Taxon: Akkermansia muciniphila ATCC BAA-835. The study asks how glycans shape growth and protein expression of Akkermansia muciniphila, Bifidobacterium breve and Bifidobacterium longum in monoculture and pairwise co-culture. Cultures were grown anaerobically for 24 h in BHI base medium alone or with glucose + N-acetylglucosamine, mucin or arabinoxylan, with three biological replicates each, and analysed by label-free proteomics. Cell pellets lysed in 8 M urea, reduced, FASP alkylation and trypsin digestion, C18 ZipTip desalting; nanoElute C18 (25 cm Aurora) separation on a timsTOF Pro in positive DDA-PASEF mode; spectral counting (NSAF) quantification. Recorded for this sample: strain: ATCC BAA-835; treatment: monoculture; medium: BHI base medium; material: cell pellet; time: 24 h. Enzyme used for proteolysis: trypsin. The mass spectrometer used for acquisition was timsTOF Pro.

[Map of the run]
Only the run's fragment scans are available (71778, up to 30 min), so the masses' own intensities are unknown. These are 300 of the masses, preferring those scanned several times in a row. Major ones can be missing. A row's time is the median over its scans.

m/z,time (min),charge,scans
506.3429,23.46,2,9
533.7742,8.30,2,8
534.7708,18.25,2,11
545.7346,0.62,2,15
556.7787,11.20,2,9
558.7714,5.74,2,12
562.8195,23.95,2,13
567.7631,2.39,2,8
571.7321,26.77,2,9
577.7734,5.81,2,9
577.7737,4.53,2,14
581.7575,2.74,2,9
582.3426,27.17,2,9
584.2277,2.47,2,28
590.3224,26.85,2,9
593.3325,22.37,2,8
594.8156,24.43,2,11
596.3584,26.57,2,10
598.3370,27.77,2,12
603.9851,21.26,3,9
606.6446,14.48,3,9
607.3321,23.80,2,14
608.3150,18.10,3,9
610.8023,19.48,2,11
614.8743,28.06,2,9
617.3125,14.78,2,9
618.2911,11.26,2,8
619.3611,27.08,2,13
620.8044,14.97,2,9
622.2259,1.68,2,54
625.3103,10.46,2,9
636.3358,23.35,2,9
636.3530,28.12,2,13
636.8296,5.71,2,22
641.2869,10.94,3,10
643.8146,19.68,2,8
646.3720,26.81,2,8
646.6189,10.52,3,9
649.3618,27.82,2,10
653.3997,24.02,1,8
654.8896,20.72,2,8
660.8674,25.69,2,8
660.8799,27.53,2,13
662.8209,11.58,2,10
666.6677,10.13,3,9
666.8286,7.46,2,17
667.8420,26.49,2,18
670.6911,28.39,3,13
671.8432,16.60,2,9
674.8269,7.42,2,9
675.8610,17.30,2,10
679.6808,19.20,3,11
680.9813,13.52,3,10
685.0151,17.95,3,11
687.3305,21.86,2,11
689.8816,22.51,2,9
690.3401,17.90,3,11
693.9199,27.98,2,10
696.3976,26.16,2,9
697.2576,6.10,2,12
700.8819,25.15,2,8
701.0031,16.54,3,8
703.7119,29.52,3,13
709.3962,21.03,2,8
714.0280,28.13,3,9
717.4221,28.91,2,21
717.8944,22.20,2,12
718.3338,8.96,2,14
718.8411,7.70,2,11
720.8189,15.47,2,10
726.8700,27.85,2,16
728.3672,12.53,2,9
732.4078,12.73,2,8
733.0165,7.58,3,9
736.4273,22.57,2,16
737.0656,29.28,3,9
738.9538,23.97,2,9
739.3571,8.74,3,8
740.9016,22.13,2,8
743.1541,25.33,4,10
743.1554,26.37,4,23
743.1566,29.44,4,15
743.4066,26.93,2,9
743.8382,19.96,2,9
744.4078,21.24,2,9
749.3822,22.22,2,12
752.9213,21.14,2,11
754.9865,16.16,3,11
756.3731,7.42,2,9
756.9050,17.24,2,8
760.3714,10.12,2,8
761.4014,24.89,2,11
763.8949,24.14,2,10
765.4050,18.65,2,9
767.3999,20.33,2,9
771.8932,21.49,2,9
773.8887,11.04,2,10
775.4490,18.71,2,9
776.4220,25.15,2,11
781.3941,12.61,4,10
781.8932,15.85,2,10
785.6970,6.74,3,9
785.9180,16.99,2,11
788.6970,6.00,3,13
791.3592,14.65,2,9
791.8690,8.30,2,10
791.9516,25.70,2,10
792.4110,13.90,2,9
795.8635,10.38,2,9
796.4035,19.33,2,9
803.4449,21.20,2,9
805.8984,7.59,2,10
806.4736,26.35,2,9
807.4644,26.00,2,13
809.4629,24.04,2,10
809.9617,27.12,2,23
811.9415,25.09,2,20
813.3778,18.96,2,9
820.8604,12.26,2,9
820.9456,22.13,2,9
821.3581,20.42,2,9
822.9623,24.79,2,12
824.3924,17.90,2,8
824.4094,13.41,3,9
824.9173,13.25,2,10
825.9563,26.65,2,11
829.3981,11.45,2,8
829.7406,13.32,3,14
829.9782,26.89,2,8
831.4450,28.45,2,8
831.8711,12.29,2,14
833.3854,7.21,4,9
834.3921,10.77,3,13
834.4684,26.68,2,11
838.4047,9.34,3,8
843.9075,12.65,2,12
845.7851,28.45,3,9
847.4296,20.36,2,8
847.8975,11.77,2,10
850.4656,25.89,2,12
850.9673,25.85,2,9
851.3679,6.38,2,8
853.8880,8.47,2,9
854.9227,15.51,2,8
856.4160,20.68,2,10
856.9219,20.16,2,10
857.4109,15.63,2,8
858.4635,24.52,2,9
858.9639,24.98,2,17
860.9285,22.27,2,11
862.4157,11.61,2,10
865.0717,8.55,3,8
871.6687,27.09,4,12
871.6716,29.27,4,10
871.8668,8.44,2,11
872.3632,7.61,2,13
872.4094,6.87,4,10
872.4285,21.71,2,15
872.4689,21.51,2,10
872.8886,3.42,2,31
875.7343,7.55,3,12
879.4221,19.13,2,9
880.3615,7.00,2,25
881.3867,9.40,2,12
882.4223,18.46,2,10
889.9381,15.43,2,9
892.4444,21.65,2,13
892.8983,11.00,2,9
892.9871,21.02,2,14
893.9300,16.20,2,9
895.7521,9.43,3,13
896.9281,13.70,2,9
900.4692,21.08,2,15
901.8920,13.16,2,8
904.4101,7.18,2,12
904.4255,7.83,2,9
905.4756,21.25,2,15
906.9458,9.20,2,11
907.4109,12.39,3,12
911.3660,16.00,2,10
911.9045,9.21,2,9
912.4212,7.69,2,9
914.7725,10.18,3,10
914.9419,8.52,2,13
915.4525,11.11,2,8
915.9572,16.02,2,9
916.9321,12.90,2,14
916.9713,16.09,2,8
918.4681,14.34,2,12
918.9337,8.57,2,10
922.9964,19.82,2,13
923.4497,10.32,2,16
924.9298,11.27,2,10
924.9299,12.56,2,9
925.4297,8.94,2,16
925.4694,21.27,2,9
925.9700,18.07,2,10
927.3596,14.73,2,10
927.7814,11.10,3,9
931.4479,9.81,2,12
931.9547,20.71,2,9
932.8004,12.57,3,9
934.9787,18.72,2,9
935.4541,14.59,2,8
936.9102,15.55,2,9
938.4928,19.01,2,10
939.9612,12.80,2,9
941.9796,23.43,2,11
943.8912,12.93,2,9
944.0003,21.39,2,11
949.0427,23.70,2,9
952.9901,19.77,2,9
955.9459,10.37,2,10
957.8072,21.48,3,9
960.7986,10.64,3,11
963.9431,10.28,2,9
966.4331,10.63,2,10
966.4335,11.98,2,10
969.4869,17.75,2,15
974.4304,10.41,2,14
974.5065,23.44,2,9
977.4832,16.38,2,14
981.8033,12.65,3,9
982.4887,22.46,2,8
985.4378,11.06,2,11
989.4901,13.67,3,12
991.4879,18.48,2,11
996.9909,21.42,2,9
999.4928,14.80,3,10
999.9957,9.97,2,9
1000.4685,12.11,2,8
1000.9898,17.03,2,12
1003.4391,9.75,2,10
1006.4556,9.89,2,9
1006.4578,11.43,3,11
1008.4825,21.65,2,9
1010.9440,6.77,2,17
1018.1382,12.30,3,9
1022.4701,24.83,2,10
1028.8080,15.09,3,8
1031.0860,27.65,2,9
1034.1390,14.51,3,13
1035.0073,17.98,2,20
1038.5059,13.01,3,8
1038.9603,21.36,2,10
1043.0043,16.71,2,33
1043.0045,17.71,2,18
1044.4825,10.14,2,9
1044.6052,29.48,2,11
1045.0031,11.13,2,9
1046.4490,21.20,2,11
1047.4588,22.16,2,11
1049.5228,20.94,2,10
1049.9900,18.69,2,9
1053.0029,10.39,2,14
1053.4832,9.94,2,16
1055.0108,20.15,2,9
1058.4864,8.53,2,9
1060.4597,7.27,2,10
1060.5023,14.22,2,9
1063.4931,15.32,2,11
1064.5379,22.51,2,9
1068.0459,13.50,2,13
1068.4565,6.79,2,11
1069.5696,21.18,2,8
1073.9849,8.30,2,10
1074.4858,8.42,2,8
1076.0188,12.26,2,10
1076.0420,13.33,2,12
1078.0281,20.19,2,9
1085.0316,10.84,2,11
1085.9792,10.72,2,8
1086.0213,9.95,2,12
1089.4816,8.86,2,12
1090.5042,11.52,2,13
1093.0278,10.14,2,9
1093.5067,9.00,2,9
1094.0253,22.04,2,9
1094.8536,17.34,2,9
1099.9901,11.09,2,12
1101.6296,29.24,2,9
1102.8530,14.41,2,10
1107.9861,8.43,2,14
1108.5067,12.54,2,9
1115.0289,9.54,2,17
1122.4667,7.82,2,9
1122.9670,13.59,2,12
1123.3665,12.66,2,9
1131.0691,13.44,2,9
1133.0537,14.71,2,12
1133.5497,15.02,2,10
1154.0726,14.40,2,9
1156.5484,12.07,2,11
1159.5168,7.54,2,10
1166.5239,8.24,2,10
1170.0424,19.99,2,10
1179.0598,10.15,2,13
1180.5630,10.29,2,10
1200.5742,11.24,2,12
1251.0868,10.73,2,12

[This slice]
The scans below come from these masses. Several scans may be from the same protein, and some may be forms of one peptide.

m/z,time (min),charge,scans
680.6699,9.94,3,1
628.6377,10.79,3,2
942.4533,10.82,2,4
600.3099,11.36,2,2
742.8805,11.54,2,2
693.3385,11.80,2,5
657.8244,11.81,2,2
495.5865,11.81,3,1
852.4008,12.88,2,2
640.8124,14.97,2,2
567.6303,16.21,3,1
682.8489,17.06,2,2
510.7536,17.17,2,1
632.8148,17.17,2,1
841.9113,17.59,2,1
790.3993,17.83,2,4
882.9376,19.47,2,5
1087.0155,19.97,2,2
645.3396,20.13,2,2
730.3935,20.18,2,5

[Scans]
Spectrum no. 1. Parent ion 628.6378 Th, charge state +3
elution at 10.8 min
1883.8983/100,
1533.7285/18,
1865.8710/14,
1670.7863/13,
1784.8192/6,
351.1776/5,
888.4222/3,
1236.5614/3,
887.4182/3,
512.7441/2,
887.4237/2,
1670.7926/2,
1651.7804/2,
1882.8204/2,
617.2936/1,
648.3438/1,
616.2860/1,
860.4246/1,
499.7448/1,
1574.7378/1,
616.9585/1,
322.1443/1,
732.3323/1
Potential peptides:
* VNHPSLPDHPDHDLYK 0.90
From: O-acetylhomoserine/O-acetylserine sulfhydrylase (Amuc_2013, B2UP52)
Peak assignments: b3 (351.18); y8 2+ (512.74); b6 (648.34); b8 (860.42); y7 (887.42); y10 (1236.56); y13 (1533.73); b14 (1574.74); y14 (1670.79); y15 (1784.82); prec (1883.90)

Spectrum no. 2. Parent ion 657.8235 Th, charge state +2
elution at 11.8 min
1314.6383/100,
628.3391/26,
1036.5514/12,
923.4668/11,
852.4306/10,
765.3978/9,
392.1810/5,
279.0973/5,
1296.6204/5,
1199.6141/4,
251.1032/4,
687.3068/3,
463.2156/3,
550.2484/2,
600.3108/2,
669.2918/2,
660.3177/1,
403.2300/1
Potential peptides:
* DYLASHPQVER 0.99
From: O-acetylhomoserine/O-acetylserine sulfhydrylase (Amuc_2013, B2UP52)
Peak assignments: a2 (251.10); b2 (279.10); b3 (392.18); y3 (403.23); b4 (463.22); b5 (550.25); y10 2+ (600.31); y5 (628.34); b6-H2O (669.29); b6 (687.31); y6 (765.40); y7 (852.43); y8 (923.47); y9 (1036.55); y10 (1199.61); prec (1314.64)

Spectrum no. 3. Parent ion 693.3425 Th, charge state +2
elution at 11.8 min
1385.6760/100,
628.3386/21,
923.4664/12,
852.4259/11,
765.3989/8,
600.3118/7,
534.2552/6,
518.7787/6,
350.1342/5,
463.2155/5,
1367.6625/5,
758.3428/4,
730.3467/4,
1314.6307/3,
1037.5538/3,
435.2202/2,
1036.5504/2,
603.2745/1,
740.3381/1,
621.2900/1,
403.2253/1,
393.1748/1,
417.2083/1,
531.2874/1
Against scan 2, this peptide measures about 71.04 Da heavier. The peaks in common include scan 2's y3, y5, y6, y7, y8, y9 and y10 2+. Moved by the same mass: scan 2's b2 to 350.13 (b3 here), b3 to 463.22 (b4 here), b4 to 534.26 (b5 here), b5 to 621.29 (b6 here), b6 to 758.34 (b7 here).
Potential peptides:
* ADYLASHPQVER 0.99
From: O-acetylhomoserine/O-acetylserine sulfhydrylase (Amuc_2013, B2UP52)
Peak assignments: b3 (350.13); y3 (403.23); a4 (435.22); b4 (463.22); y9 2+ (518.78); y4 (531.29); b5 (534.26); y10 2+ (600.31); b6-H2O (603.27); b6 (621.29); y5 (628.34); a7 (730.35); b7-H2O (740.34); b7 (758.34); y6 (765.40); y7 (852.43); y8 (923.47); y9 (1036.55); y11 (1314.63); prec (1385.68)

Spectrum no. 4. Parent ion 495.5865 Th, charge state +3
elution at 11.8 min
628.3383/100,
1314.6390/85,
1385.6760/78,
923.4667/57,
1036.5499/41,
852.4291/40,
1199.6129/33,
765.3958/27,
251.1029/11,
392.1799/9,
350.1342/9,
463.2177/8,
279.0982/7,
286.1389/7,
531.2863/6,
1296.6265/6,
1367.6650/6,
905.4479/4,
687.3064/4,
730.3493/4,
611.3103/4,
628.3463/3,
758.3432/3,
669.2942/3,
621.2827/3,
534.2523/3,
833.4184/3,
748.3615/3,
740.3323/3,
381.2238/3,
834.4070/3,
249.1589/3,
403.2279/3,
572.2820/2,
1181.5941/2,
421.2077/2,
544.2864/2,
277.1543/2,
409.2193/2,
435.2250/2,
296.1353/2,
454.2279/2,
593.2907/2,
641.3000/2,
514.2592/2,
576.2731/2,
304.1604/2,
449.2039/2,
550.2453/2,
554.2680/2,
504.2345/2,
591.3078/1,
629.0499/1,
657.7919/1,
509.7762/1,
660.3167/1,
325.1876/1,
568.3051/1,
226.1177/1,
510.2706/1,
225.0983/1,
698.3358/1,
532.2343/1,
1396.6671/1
Against scan 3, the neutral mass is about 99.07 Da heavier. Recurring here: that scan's y3, y4, y5, y6, y7, y8, y9 and y11. Shifted by that mass: that scan's b3 to 449.20 (b4 here).
Potential peptides:
* VADYLASHPQVER 0.99
From: O-acetylhomoserine/O-acetylserine sulfhydrylase (Amuc_2013, B2UP52)
Peak assignments: int(SH) (225.10); int(PQ) (226.12); int(YL-CO) (249.16); int(DY-CO) (251.10); int(YL) (277.15); int(DY) (279.10); b3 (286.14); int(ASH) (296.14); y2 (304.16); int(PQV) (325.19); int(ADY) (350.13); int(DYL) (392.18); y3 (403.23); int(LASH) (409.22); a4 (421.21); int(YLAS) (435.23); b4 (449.20); int(PQVE) (454.23); int(ADYL) (463.22); y9-H2O 2+ (509.78); y9-NH3 2+ (510.27); y4-NH3 (514.26); y4 (531.29); y5-NH3 (611.31); y5 (628.34); y6 (765.40); y7 (852.43); y8-H2O (905.45); y8 (923.47); y9 (1036.55); b11 (1181.59); y10 (1199.61); y11-H2O (1296.63); y11 (1314.64); y12-H2O (1367.67); y12 (1385.68)

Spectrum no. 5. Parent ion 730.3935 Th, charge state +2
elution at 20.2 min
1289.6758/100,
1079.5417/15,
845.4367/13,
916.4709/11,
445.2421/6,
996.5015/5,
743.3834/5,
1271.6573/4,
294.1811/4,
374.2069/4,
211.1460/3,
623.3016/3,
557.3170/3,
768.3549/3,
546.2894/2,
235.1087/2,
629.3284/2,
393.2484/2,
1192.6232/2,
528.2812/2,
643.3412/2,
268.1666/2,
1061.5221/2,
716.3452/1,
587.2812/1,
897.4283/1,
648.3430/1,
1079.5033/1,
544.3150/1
Potential peptides:
* AVPIYATTSYVFK 0.99
From: O-acetylhomoserine/O-acetylserine sulfhydrylase (Amuc_2013, B2UP52)
Peak assignments: int(PI) (211.15); int(YA) (235.11); b3 (268.17); y2 (294.18); int(PIY) (374.21); y3 (393.25); int(PIYA) (445.24); b5 (544.32); int(PIYAT) (546.29); y5 (643.34); y7 (845.44); y8 (916.47); y9-H2O (1061.52); y9 (1079.54); y10 (1192.62); y11-H2O (1271.66); y11 (1289.68)

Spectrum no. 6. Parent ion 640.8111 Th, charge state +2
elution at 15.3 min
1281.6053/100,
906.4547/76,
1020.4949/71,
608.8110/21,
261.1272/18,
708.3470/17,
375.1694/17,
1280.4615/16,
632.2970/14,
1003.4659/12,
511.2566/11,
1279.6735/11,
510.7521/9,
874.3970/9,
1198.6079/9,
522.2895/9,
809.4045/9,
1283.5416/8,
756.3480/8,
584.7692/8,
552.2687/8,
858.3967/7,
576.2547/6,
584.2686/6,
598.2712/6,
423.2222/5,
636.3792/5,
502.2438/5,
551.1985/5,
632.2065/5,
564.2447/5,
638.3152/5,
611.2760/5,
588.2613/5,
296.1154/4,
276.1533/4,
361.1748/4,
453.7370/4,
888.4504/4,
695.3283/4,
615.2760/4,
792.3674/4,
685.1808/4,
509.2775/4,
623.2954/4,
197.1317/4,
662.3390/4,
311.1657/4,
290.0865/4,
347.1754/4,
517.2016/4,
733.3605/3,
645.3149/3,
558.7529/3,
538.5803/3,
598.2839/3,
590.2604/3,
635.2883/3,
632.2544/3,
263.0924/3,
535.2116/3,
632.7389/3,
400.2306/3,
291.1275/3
Potential peptides:
* LM[Oxidation]NPTADVFEK 0.99
From: O-acetylhomoserine/O-acetylserine sulfhydrylase (Amuc_2013, B2UP52)
Peak assignments: b2 (261.13); y2 (276.15); a3 (347.18); b3 (375.17); y3 (423.22); y8 2+ (453.74); y9-NH3 2+ (502.24); y9 2+ (510.75); y9 2+ iso1 (511.26); y4 (522.29); y10-CH4SO 2+ (552.27); y10 2+ (584.27); y10 2+ iso1 (584.77); prec-CH4SO 2+ (608.81); prec-NH3 2+ (632.30); b7-CH4SO (695.33); y6 (708.35); y7-NH3 (792.37); y7 (809.40); b8 (858.40); y8-H2O (888.45); y8 (906.45); y9-NH3 (1003.47); y9 (1020.49)

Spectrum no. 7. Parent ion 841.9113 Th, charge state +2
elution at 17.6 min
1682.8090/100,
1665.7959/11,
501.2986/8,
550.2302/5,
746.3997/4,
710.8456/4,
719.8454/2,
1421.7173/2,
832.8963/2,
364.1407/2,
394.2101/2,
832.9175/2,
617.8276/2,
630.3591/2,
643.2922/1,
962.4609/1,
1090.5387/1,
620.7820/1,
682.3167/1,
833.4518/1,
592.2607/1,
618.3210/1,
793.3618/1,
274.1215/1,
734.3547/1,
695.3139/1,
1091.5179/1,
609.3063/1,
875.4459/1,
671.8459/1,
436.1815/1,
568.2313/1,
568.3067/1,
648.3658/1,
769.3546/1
Potential peptides:
* FDWTQNDKFPGISK 0.80
* something else 0.20
From: O-acetylhomoserine/O-acetylserine sulfhydrylase (Amuc_2013, B2UP52), if the peptide is right
Peak assignments: y5 (501.30); b4 (550.23); y11-NH3 2+ (609.31); y11 2+ (617.83); y6-H2O (630.36); y6 (648.37); prec-H2O 2+ (832.92); prec (1682.81)

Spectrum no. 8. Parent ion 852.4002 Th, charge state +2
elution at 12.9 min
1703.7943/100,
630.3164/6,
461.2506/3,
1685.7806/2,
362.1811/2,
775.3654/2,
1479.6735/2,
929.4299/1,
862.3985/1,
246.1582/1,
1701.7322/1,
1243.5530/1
Potential peptides:
* [Gln->pyro-Glu]-QIHVGQESPDPATDAR 0.90
From: O-acetylhomoserine/O-acetylserine sulfhydrylase (Amuc_2013, B2UP52)
Peak assignments: y2 (246.16); b3 (362.18); b4 (461.25); y6 (630.32); b7 (775.37); b8 (862.40); y9 (929.43); y12 (1243.55); y14 (1479.67); prec (1703.79)

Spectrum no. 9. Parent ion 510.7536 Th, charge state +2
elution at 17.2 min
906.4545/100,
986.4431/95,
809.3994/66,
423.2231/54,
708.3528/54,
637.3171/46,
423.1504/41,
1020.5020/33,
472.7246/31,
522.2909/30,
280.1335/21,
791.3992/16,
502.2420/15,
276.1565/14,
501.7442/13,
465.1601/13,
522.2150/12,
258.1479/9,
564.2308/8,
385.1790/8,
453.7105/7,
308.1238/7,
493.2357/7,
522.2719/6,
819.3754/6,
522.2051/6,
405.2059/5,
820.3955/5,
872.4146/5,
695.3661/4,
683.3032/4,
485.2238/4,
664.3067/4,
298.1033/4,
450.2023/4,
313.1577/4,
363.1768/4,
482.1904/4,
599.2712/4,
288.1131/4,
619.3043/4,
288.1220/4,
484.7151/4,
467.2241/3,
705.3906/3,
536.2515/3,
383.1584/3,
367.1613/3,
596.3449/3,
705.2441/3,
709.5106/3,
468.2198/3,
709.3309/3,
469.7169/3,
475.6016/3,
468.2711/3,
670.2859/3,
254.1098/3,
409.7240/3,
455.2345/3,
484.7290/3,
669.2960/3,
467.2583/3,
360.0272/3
Against scan 6, the neutral mass is about 260.12 Da lighter. The peaks in common include scan 6's y2, y3, y4, y6, y7 and y8.
Potential peptides:
* NPTADVFEK 0.99
From: O-acetylhomoserine/O-acetylserine sulfhydrylase (Amuc_2013, B2UP52)
Peak assignments: y2-H2O (258.15); y2 (276.16); b4-NH3 (367.16); y7 2+ (405.21); y3 (423.22); b5-NH3 (482.19); prec-H2O 2+ (501.74); prec-NH3 2+ (502.24); y4 (522.29); y5-H2O (619.30); y5 (637.32); y6 (708.35); y7-H2O (791.40); y7 (809.40); y8 (906.45); prec (1020.50)

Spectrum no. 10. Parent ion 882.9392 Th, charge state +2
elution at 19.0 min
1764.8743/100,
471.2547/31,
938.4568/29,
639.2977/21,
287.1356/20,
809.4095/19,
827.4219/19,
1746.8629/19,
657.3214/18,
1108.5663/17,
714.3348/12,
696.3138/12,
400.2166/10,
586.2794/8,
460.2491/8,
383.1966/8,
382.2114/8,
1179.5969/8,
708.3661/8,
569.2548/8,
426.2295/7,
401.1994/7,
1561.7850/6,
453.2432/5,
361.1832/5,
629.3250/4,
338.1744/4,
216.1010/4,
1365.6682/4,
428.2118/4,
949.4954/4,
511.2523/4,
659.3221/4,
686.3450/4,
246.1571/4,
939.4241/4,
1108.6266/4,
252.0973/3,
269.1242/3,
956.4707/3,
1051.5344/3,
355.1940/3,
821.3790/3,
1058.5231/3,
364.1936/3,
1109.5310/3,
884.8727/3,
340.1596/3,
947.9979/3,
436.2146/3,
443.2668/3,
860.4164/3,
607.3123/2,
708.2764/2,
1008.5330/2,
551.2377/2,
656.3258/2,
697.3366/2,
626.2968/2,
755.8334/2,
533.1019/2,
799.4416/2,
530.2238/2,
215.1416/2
Potential peptides:
* ANTLADAGIETTFVDAR 0.99
From: O-acetylhomoserine/O-acetylserine sulfhydrylase (Amuc_2013, B2UP52)
Peak assignments: y2 (246.16); b3-H2O (269.12); b3 (287.14); y3 (361.18); b4-H2O (382.21); b4-NH3 (383.20); b4 (400.22); int(TLAD) (401.20); b5-H2O (453.24); y4 (460.25); b5 (471.25); b6-NH3 (569.25); b6 (586.28); y5 (607.31); a7 (629.33); b7-H2O (639.30); b7 (657.32); a8 (686.35); y6 (708.37); b8 (714.33); y7 (809.41); b9 (827.42); y8 (938.46); b10-NH3 (939.42); b10 (956.47); y9 (1051.53); y10 (1108.57); y11 (1179.60); y13 (1365.67); y15-H2O (1561.79); prec (1764.87)

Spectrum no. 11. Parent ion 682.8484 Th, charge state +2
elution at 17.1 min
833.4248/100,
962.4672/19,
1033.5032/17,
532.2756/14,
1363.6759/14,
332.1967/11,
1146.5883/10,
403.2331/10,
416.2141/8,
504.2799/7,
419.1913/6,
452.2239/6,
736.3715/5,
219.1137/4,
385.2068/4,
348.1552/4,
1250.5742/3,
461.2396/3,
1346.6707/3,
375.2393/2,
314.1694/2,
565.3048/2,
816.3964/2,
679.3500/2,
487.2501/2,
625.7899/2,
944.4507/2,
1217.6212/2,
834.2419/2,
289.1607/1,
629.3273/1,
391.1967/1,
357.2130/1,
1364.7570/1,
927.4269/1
Potential peptides:
* FALAEPGNIYNR 0.99
From: O-acetylhomoserine/O-acetylserine sulfhydrylase (Amuc_2013, B2UP52)
Peak assignments: b2 (219.11); y2 (289.16); int(LAE) (314.17); b3 (332.20); a4 (375.24); int(ALAE) (385.21); int(NIY) (391.20); b4 (403.23); y3 (452.22); a5 (504.28); b5 (532.28); y4 (565.30); b6 (629.33); y5 (679.35); y6 (736.37); y7-NH3 (816.40); y7 (833.42); y8-H2O (944.45); y8 (962.47); y9 (1033.50); y10 (1146.59); y11 (1217.62)

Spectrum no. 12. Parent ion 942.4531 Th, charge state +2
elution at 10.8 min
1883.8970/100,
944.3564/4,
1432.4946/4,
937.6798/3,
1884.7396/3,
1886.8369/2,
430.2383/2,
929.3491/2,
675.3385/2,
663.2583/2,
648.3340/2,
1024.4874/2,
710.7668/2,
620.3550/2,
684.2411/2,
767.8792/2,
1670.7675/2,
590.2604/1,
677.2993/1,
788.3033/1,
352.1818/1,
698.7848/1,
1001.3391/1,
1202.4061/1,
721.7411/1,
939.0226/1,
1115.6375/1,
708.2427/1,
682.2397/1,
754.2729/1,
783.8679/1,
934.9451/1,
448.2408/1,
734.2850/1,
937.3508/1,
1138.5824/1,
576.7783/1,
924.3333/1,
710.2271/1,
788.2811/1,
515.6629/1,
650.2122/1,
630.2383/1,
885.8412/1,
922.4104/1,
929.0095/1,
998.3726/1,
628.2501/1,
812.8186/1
Potential peptides:
* VNHPSLPDHPDHDLYK 0.90
From: O-acetylhomoserine/O-acetylserine sulfhydrylase (Amuc_2013, B2UP52)
Peak assignments: a6 (620.36); b6 (648.33); y5 (675.34); y8 (1024.49); y14 (1670.77); prec (1883.90)

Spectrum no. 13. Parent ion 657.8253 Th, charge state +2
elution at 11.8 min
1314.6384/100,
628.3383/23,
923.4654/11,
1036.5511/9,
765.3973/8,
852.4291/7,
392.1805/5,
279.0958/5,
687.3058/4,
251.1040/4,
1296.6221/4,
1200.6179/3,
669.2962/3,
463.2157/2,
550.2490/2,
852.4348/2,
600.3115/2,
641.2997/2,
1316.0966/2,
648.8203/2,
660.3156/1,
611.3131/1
Same precursor as scan 2 and at about the same time. Shared peaks include scan 2's b5, b6, y5, y6, y7, y8, y9 and y10 2+.
Potential peptides:
* DYLASHPQVER 0.99
From: O-acetylhomoserine/O-acetylserine sulfhydrylase (Amuc_2013, B2UP52)
Peak assignments: a2 (251.10); b2 (279.10); b3 (392.18); b4 (463.22); b5 (550.25); y10 2+ (600.31); y5-NH3 (611.31); y5 (628.34); prec-H2O 2+ (648.82); b6-H2O (669.30); b6 (687.31); y6 (765.40); y7 (852.43); y8 (923.47); y9 (1036.55); prec (1314.64)

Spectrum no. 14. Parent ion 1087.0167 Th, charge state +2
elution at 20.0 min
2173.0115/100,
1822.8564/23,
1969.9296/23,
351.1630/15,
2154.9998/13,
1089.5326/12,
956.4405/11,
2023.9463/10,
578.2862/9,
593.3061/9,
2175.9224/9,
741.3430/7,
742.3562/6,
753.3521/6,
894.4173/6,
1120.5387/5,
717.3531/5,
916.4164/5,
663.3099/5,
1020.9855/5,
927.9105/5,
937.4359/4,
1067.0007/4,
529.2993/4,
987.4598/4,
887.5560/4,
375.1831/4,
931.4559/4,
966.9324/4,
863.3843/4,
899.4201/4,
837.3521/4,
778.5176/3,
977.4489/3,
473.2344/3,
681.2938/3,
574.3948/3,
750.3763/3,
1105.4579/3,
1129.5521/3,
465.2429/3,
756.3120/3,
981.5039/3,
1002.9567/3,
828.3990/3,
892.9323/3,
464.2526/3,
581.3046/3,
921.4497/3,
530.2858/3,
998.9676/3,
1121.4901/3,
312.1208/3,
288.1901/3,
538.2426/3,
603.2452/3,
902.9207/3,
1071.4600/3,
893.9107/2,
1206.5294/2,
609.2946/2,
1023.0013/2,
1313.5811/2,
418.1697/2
Potential peptides:
* AGDHIVSSSTVYGGTYNLFAN 0.99
From: O-acetylhomoserine/O-acetylserine sulfhydrylase (Amuc_2013, B2UP52)
Peak assignments: y3 (351.16); y4 (464.25); int(DHIV) (465.24); y5 (578.29); b6 (593.31); b12 2+ (609.29); y6 (741.34); y8 (899.42); b18-H2O 2+ (902.92); b10-H2O (937.44); y9 (956.44); b20 2+ (1020.99); y19 2+ (1023.00); b18 (1822.86); b19 (1969.93); b20-NH3 (2023.95); prec (2173.01)

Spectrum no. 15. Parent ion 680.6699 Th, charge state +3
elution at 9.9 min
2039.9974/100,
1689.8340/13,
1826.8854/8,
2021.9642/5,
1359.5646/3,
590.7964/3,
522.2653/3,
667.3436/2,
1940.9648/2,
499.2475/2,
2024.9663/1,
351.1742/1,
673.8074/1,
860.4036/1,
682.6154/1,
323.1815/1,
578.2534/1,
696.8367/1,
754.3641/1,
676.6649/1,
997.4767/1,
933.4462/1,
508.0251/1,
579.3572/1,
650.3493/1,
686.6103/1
Relative to scan 1, the neutral mass is about 156.10 Da heavier. Shared peaks include scan 1's b3. Moved by the same mass, divided by the ion's charge: that scan's y8 2+ to 590.80 (y9 2+ here), y13 to 1689.83 (y14 here), y14 to 1826.89 (y15 here).
Potential peptides:
* VNHPSLPDHPDHDLYKR 0.99
From: O-acetylhomoserine/O-acetylserine sulfhydrylase (Amuc_2013, B2UP52)
Peak assignments: a3 (323.18); b3 (351.17); b9 2+ (499.25); y8 2+ (522.27); int(PDHDL) (578.25); y4 (579.36); y9 2+ (590.80); b12 2+ (673.81); y11 2+ (696.84); b15-H2O 2+ (860.40); b16 2+ (933.45); b9 (997.48); y14 (1689.83); y15 (1826.89); y16 (1940.96); prec (2040.00)

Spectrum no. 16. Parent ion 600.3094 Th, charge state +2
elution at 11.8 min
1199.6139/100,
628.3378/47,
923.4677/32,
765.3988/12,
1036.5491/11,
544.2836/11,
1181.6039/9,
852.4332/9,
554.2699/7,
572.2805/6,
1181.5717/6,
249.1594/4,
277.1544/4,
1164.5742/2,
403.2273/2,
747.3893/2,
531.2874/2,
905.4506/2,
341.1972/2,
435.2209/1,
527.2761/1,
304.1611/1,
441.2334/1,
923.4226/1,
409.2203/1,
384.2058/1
Relative to scan 2, the neutral mass is about 115.03 Da lighter. Recurring here: scan 2's y3, y5, y6, y7, y8 and y9. Moved by the same mass: scan 2's b3 to 277.15 (b2 here), b5 to 435.22 (b4 here), b6 to 572.28 (b5 here).
Potential peptides:
* YLASHPQVER 0.99
From: O-acetylhomoserine/O-acetylserine sulfhydrylase (Amuc_2013, B2UP52)
Peak assignments: a2 (249.16); b2 (277.15); y2 (304.16); y3 (403.23); int(LASH) (409.22); b4 (435.22); y4 (531.29); a5 (544.28); b5-H2O (554.27); b5 (572.28); y5 (628.34); y6-H2O (747.39); y6 (765.40); y7 (852.43); y8-H2O (905.45); y8 (923.47); y9 (1036.55); prec (1199.61)

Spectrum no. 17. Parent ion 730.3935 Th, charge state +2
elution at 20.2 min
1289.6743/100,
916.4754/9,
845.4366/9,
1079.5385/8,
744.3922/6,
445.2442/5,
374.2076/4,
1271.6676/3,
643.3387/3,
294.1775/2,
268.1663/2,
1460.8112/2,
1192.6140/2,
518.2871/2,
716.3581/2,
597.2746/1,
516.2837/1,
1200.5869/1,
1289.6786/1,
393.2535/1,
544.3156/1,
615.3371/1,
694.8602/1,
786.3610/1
Same precursor as scan 5 and at about the same time. Recurring here: that scan's y2, y3, y5, y7, y8, y9, y10 and y11.
Potential peptides:
* AVPIYATTSYVFK 0.99
From: O-acetylhomoserine/O-acetylserine sulfhydrylase (Amuc_2013, B2UP52)
Peak assignments: b3 (268.17); y2 (294.18); int(PIY) (374.21); y3 (393.25); int(PIYA) (445.24); b5 (544.32); y5 (643.34); y6 (744.39); y7 (845.44); y8 (916.48); y9 (1079.54); y10 (1192.61); y11-H2O (1271.67); y11 (1289.68)

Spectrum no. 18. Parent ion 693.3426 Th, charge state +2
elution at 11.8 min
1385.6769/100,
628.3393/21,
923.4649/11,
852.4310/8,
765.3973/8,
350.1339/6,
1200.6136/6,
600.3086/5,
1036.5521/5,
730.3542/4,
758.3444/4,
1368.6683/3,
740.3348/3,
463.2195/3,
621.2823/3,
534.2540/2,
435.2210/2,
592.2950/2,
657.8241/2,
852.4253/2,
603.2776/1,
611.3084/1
Same precursor as scan 3 and at about the same time. Recurring here: that scan's b6, b7, y5, y6, y7, y8, y9 and y10 2+.
Potential peptides:
* ADYLASHPQVER 0.99
From: O-acetylhomoserine/O-acetylserine sulfhydrylase (Amuc_2013, B2UP52)
Peak assignments: b3 (350.13); a4 (435.22); b4 (463.22); b5 (534.25); y10 2+ (600.31); b6-H2O (603.28); y5-NH3 (611.31); b6 (621.28); y5 (628.34); y11 2+ (657.82); a7 (730.35); b7-H2O (740.33); b7 (758.34); y6 (765.40); y7 (852.43); y8 (923.46); y9 (1036.55); prec (1385.68)

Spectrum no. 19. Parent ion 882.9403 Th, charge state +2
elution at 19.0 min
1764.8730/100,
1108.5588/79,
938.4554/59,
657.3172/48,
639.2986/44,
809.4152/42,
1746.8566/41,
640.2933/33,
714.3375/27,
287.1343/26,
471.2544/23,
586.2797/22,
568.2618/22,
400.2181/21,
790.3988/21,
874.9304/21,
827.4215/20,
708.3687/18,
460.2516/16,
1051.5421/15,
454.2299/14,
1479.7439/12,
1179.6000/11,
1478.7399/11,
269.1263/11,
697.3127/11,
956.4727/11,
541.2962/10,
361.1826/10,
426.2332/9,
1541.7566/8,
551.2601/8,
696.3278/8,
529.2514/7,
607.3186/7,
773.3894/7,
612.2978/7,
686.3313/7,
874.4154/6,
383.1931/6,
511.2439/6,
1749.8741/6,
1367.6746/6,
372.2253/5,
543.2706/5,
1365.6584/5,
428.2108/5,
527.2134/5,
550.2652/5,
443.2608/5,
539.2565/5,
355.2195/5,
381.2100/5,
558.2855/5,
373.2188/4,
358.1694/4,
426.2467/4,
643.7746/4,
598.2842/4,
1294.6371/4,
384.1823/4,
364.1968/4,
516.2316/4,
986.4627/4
Same precursor as scan 10 and at about the same time. The peaks in common include that scan's y5, y6, y7, y8, y9, y10, y11 and y13.
Potential peptides:
* ANTLADAGIETTFVDAR 0.99
From: O-acetylhomoserine/O-acetylserine sulfhydrylase (Amuc_2013, B2UP52)
Peak assignments: b3-H2O (269.13); b3 (287.13); y3 (361.18); a4 (372.23); b4-NH3 (383.19); b4 (400.22); a5 (443.26); b5-NH3 (454.23); y4 (460.25); b5 (471.25); a6 (558.29); b6 (586.28); y5 (607.32); b7-H2O (639.30); b7-NH3 (640.29); b7 (657.32); b8-H2O (696.33); b8-NH3 (697.31); y6 (708.37); b8 (714.34); y15 2+ (790.40); y7 (809.42); b9 (827.42); prec-NH3 2+ (874.42); y8 (938.46); b10 (956.47); y9 (1051.54); y10 (1108.56); y11 (1179.60); y12 (1294.64); y13 (1365.66); y14 (1478.74); y14 iso1 (1479.74); prec (1764.87)

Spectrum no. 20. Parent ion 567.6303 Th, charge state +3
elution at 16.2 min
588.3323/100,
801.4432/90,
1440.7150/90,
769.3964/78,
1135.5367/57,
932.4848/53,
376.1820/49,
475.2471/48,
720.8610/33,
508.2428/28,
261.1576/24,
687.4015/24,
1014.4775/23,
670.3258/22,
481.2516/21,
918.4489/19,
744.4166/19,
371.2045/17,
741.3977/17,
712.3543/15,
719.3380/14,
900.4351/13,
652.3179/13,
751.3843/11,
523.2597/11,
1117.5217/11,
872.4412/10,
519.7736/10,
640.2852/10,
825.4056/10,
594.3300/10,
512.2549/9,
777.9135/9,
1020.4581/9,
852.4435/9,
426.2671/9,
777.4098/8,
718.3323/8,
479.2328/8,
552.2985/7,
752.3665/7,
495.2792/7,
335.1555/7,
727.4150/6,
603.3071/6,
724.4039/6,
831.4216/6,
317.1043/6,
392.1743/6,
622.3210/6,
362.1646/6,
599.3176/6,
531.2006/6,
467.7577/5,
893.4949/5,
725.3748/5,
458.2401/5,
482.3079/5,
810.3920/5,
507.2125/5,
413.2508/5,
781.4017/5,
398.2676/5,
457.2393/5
Potential peptides:
* FIGGHGTVMGGVIVDGGK 0.99
From: O-acetylhomoserine/O-acetylserine sulfhydrylase (Amuc_2013, B2UP52)
Peak assignments: b2 (261.16); y4 (376.18); y5-H2O (457.24); y10-NH3 2+ (458.24); y5 (475.25); b10 2+ (479.23); b5 (512.25); y6 (588.33); b7-H2O (652.32); b7 (670.33); y7 (687.40); y16-NH3 2+ (712.35); b15 2+ (720.86); a8 (741.40); y8 (744.42); b8-H2O (751.38); b8 (769.40); y17 2+ (777.41); y17 2+ iso1 (777.91); y9 (801.44); a9 (872.44); b9 (900.44); y10 (932.48); b11 (1014.48); b15 (1440.72)

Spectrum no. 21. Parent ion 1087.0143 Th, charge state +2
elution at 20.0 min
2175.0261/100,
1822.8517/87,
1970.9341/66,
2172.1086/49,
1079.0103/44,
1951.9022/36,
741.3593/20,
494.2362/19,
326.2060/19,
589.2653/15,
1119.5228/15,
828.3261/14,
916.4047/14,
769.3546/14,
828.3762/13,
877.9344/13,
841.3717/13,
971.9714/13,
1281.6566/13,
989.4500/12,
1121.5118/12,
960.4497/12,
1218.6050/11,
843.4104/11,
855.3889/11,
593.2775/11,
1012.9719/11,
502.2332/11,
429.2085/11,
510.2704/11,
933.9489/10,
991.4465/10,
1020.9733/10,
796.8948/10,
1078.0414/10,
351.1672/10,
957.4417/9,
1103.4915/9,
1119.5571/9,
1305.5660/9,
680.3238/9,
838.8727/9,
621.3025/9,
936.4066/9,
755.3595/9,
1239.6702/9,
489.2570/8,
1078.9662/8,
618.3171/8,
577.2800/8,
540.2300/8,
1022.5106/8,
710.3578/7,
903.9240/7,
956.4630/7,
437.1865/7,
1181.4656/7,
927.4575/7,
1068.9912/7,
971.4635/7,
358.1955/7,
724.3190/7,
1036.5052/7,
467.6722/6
The same precursor as scan 14 and at about the same time. The peaks in common include that scan's b18, b20 2+, y3 and y6.
Potential peptides:
* AGDHIVSSSTVYGGTYNLFAN 0.85
* something else 0.15
From: O-acetylhomoserine/O-acetylserine sulfhydrylase (Amuc_2013, B2UP52)
Peak assignments: y3 (351.17); b5 (494.24); b7 (680.32); y6-NH3 (724.32); y6 (741.36); b17 2+ (855.39); y9 (956.46); b20 2+ (1020.97); b11-H2O (1036.51); y10 (1119.52); b18 (1822.85); b19-H2O (1951.90)

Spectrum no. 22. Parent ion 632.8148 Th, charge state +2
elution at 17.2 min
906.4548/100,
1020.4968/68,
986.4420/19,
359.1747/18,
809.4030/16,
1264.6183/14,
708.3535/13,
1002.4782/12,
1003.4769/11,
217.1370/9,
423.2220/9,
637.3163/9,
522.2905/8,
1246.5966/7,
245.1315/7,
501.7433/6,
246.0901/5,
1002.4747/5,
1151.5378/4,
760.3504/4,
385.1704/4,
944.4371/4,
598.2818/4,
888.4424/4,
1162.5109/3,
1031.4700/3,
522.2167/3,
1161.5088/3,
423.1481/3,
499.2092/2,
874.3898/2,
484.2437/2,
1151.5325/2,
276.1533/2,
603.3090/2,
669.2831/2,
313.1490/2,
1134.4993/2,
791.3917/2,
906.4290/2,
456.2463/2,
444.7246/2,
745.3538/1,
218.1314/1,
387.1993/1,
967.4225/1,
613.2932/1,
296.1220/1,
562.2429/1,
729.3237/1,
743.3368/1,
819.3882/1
Relative to scan 6, this peptide measures about 15.99 Da lighter. The peaks in common include that scan's y2, y3, y4, y6, y7, y8 and y9. Moved by the same mass: that scan's b2 to 245.13, b3 to 359.17.
Potential peptides:
* LMNPTADVFEK 0.99
From: O-acetylhomoserine/O-acetylserine sulfhydrylase (Amuc_2013, B2UP52)
Peak assignments: a2 (217.14); b2 (245.13); int(MN) (246.09); y2 (276.15); int(NPT) (313.15); b3 (359.17); int(PTAD) (385.17); y3 (423.22); y8-H2O 2+ (444.72); y9-H2O 2+ (501.74); y4 (522.29); y5 (637.32); y6 (708.35); b7 (743.34); y7-H2O (791.39); y7 (809.40); y8-H2O (888.44); y8 (906.45); y9-H2O (1002.48); y9-NH3 (1003.48); y9 (1020.50); y10 (1151.54); prec (1264.62)

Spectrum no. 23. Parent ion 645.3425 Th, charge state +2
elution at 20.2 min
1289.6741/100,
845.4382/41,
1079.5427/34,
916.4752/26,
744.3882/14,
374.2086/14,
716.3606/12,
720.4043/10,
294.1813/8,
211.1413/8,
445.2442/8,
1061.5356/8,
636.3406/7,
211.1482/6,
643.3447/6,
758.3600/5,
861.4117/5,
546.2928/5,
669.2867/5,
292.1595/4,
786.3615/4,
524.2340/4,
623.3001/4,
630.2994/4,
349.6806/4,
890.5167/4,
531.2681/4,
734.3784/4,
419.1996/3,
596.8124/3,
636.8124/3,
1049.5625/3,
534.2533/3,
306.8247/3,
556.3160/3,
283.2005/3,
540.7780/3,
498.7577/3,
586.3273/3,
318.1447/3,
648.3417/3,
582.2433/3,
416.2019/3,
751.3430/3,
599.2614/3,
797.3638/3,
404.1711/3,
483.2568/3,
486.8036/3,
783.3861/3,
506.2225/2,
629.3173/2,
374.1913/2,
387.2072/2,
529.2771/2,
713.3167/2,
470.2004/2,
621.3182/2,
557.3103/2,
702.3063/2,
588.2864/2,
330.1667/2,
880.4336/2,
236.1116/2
Compared with scan 5, the neutral mass is about 170.10 Da lighter. Recurring here: that scan's y2, y5, y7, y8 and y9. Shifted by that mass: scan 5's b5 to 374.21 (b3 here).
Potential peptides:
* PIYATTSYVFK 0.99
From: O-acetylhomoserine/O-acetylserine sulfhydrylase (Amuc_2013, B2UP52)
Peak assignments: b2 (211.14); y2 (294.18); b3 (374.21); b4 (445.24); y9-H2O 2+ (531.27); b5 (546.29); y4 (556.32); y10 2+ (596.81); prec-H2O 2+ (636.34); y5 (643.34); b7-H2O (716.36); b7 (734.38); y6 (744.39); y7 (845.44); y8 (916.48); y9-H2O (1061.54); y9 (1079.54); prec (1289.67)

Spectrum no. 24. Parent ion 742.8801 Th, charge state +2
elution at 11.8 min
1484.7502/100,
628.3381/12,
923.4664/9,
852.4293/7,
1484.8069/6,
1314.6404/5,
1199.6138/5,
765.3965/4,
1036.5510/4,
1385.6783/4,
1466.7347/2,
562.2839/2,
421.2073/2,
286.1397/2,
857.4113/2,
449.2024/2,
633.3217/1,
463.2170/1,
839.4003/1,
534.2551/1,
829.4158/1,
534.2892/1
The same neutral mass as scan 4, at another charge and at about the same time. The peaks in common include scan 4's y5, y6, y7, y8, y9, y10, y11 and y12.
Potential peptides:
* VADYLASHPQVER 0.99
From: O-acetylhomoserine/O-acetylserine sulfhydrylase (Amuc_2013, B2UP52)
Peak assignments: b3 (286.14); a4 (421.21); b4 (449.20); int(ADYL) (463.22); a5 (534.29); b5 (562.28); y5 (628.34); b6 (633.32); y6 (765.40); a8 (829.42); b8-H2O (839.40); y7 (852.43); b8 (857.41); y8 (923.47); y9 (1036.55); y10 (1199.61); y11 (1314.64); y12 (1385.68); prec (1484.75)

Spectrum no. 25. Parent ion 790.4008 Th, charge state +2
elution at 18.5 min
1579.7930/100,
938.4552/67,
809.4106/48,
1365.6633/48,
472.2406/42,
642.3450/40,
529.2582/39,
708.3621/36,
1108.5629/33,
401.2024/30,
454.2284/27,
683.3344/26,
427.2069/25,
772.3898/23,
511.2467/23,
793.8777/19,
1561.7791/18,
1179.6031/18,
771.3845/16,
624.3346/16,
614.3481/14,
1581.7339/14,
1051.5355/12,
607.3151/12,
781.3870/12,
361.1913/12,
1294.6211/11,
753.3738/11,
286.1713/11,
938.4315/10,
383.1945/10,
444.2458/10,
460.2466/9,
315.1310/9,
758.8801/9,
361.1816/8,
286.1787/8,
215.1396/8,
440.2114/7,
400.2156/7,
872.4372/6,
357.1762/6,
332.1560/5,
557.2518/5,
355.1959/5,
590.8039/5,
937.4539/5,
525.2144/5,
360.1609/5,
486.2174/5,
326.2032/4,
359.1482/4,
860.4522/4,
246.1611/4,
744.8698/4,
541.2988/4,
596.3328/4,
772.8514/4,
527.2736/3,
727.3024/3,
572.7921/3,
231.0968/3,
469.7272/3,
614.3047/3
Relative to scan 10, the neutral mass is about 185.08 Da lighter. Recurring here: that scan's y5, y6, y7, y8, y9, y10, y11 and y13. Moved by the same mass: that scan's b4 to 215.14 (b2 here), b5 to 286.18 (b3 here), b6 to 401.20 (b4 here), b7 to 472.24 (b5 here), b8 to 529.26 (b6 here).
Potential peptides:
* TLADAGIETTFVDAR 0.99
From: O-acetylhomoserine/O-acetylserine sulfhydrylase (Amuc_2013, B2UP52)
Peak assignments: b2 (215.14); int(ET) (231.10); b3 (286.18); int(ADAG) (315.13); int(DAGI) (357.18); y3 (361.18); b4-H2O (383.19); b4 (401.20); a5 (444.25); b5-H2O (454.23); y4 (460.25); y8 2+ (469.73); b5 (472.24); b6-H2O (511.25); b6 (529.26); y5 (607.32); a7 (614.35); b7-H2O (624.33); b7 (642.35); y13 2+ (683.33); y6 (708.36); b8-H2O (753.37); b8 (771.38); prec-H2O 2+ (781.39); y7 (809.41); b9 (872.44); y8 (938.46); y9 (1051.54); y10 (1108.56); y11 (1179.60); y12 (1294.62); y13 (1365.66); prec (1579.79)

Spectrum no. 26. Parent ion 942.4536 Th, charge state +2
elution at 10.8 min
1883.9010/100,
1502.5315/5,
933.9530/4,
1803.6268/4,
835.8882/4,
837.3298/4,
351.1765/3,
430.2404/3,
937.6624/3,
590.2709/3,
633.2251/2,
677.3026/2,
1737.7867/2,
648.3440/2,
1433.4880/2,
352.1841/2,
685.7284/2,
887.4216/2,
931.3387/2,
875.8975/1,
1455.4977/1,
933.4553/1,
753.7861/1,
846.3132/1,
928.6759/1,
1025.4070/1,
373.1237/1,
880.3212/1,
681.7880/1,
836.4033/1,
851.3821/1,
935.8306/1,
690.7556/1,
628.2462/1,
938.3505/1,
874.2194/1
Same neutral mass as scan 1, at another charge and at about the same time. Recurring here: scan 1's b3, b6 and y7.
Potential peptides:
* VNHPSLPDHPDHDLYK 0.90
From: O-acetylhomoserine/O-acetylserine sulfhydrylase (Amuc_2013, B2UP52)
Peak assignments: b3 (351.18); b6 (648.34); y14 2+ (835.89); y7 (887.42); prec-H2O 2+ (933.46); b15 (1737.79); prec (1883.90)

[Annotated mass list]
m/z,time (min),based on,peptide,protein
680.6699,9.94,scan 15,VNHPSLPDHPDHDLYKR,O-acetylhomoserine/O-acetylserine sulfhydrylase (B2UP52)
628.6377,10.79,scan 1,VNHPSLPDHPDHDLYK,O-acetylhomoserine/O-acetylserine sulfhydrylase (B2UP52)
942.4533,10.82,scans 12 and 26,VNHPSLPDHPDHDLYK,O-acetylhomoserine/O-acetylserine sulfhydrylase (B2UP52)
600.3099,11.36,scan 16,YLASHPQVER,O-acetylhomoserine/O-acetylserine sulfhydrylase (B2UP52)
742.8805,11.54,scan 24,VADYLASHPQVER,O-acetylhomoserine/O-acetylserine sulfhydrylase (B2UP52)
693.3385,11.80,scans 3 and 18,ADYLASHPQVER,O-acetylhomoserine/O-acetylserine sulfhydrylase (B2UP52)
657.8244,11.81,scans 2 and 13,DYLASHPQVER,O-acetylhomoserine/O-acetylserine sulfhydrylase (B2UP52)
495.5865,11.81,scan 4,VADYLASHPQVER,O-acetylhomoserine/O-acetylserine sulfhydrylase (B2UP52)
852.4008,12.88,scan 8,[Gln->pyro-Glu]-QIHVGQESPDPATDAR,O-acetylhomoserine/O-acetylserine sulfhydrylase (B2UP52)
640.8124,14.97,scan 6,LM[Oxidation]NPTADVFEK,O-acetylhomoserine/O-acetylserine sulfhydrylase (B2UP52)
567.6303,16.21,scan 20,FIGGHGTVMGGVIVDGGK,O-acetylhomoserine/O-acetylserine sulfhydrylase (B2UP52)
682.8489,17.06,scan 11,FALAEPGNIYNR,O-acetylhomoserine/O-acetylserine sulfhydrylase (B2UP52)
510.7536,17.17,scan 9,NPTADVFEK,O-acetylhomoserine/O-acetylserine sulfhydrylase (B2UP52)
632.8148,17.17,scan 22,LMNPTADVFEK,O-acetylhomoserine/O-acetylserine sulfhydrylase (B2UP52)
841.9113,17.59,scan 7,FDWTQNDKFPGISK (uncertain),"O-acetylhomoserine/O-acetylserine sulfhydrylase (B2UP52), if the peptide is right"
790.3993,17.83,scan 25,TLADAGIETTFVDAR,O-acetylhomoserine/O-acetylserine sulfhydrylase (B2UP52)
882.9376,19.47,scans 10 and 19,ANTLADAGIETTFVDAR,O-acetylhomoserine/O-acetylserine sulfhydrylase (B2UP52)
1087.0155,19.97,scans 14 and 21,AGDHIVSSSTVYGGTYNLFAN,O-acetylhomoserine/O-acetylserine sulfhydrylase (B2UP52)
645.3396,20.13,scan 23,PIYATTSYVFK,O-acetylhomoserine/O-acetylserine sulfhydrylase (B2UP52)
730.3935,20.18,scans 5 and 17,AVPIYATTSYVFK,O-acetylhomoserine/O-acetylserine sulfhydrylase (B2UP52)

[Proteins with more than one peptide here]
- Scans 1, 2, 3, 4, 5, 6, 8, 9, 10, 11, 12, 13, 14, 15, 16, 17, 18, 19, 20, 21, 22, 23, 24, 25 and 26: 16 peptides of O-acetylhomoserine/O-acetylserine sulfhydrylase (Amuc_2013, B2UP52). These scans cover residues 11-39, 48-70, 101-136, 210-227 and 305-334 of its 428 residues. Scan 7 may belong here too.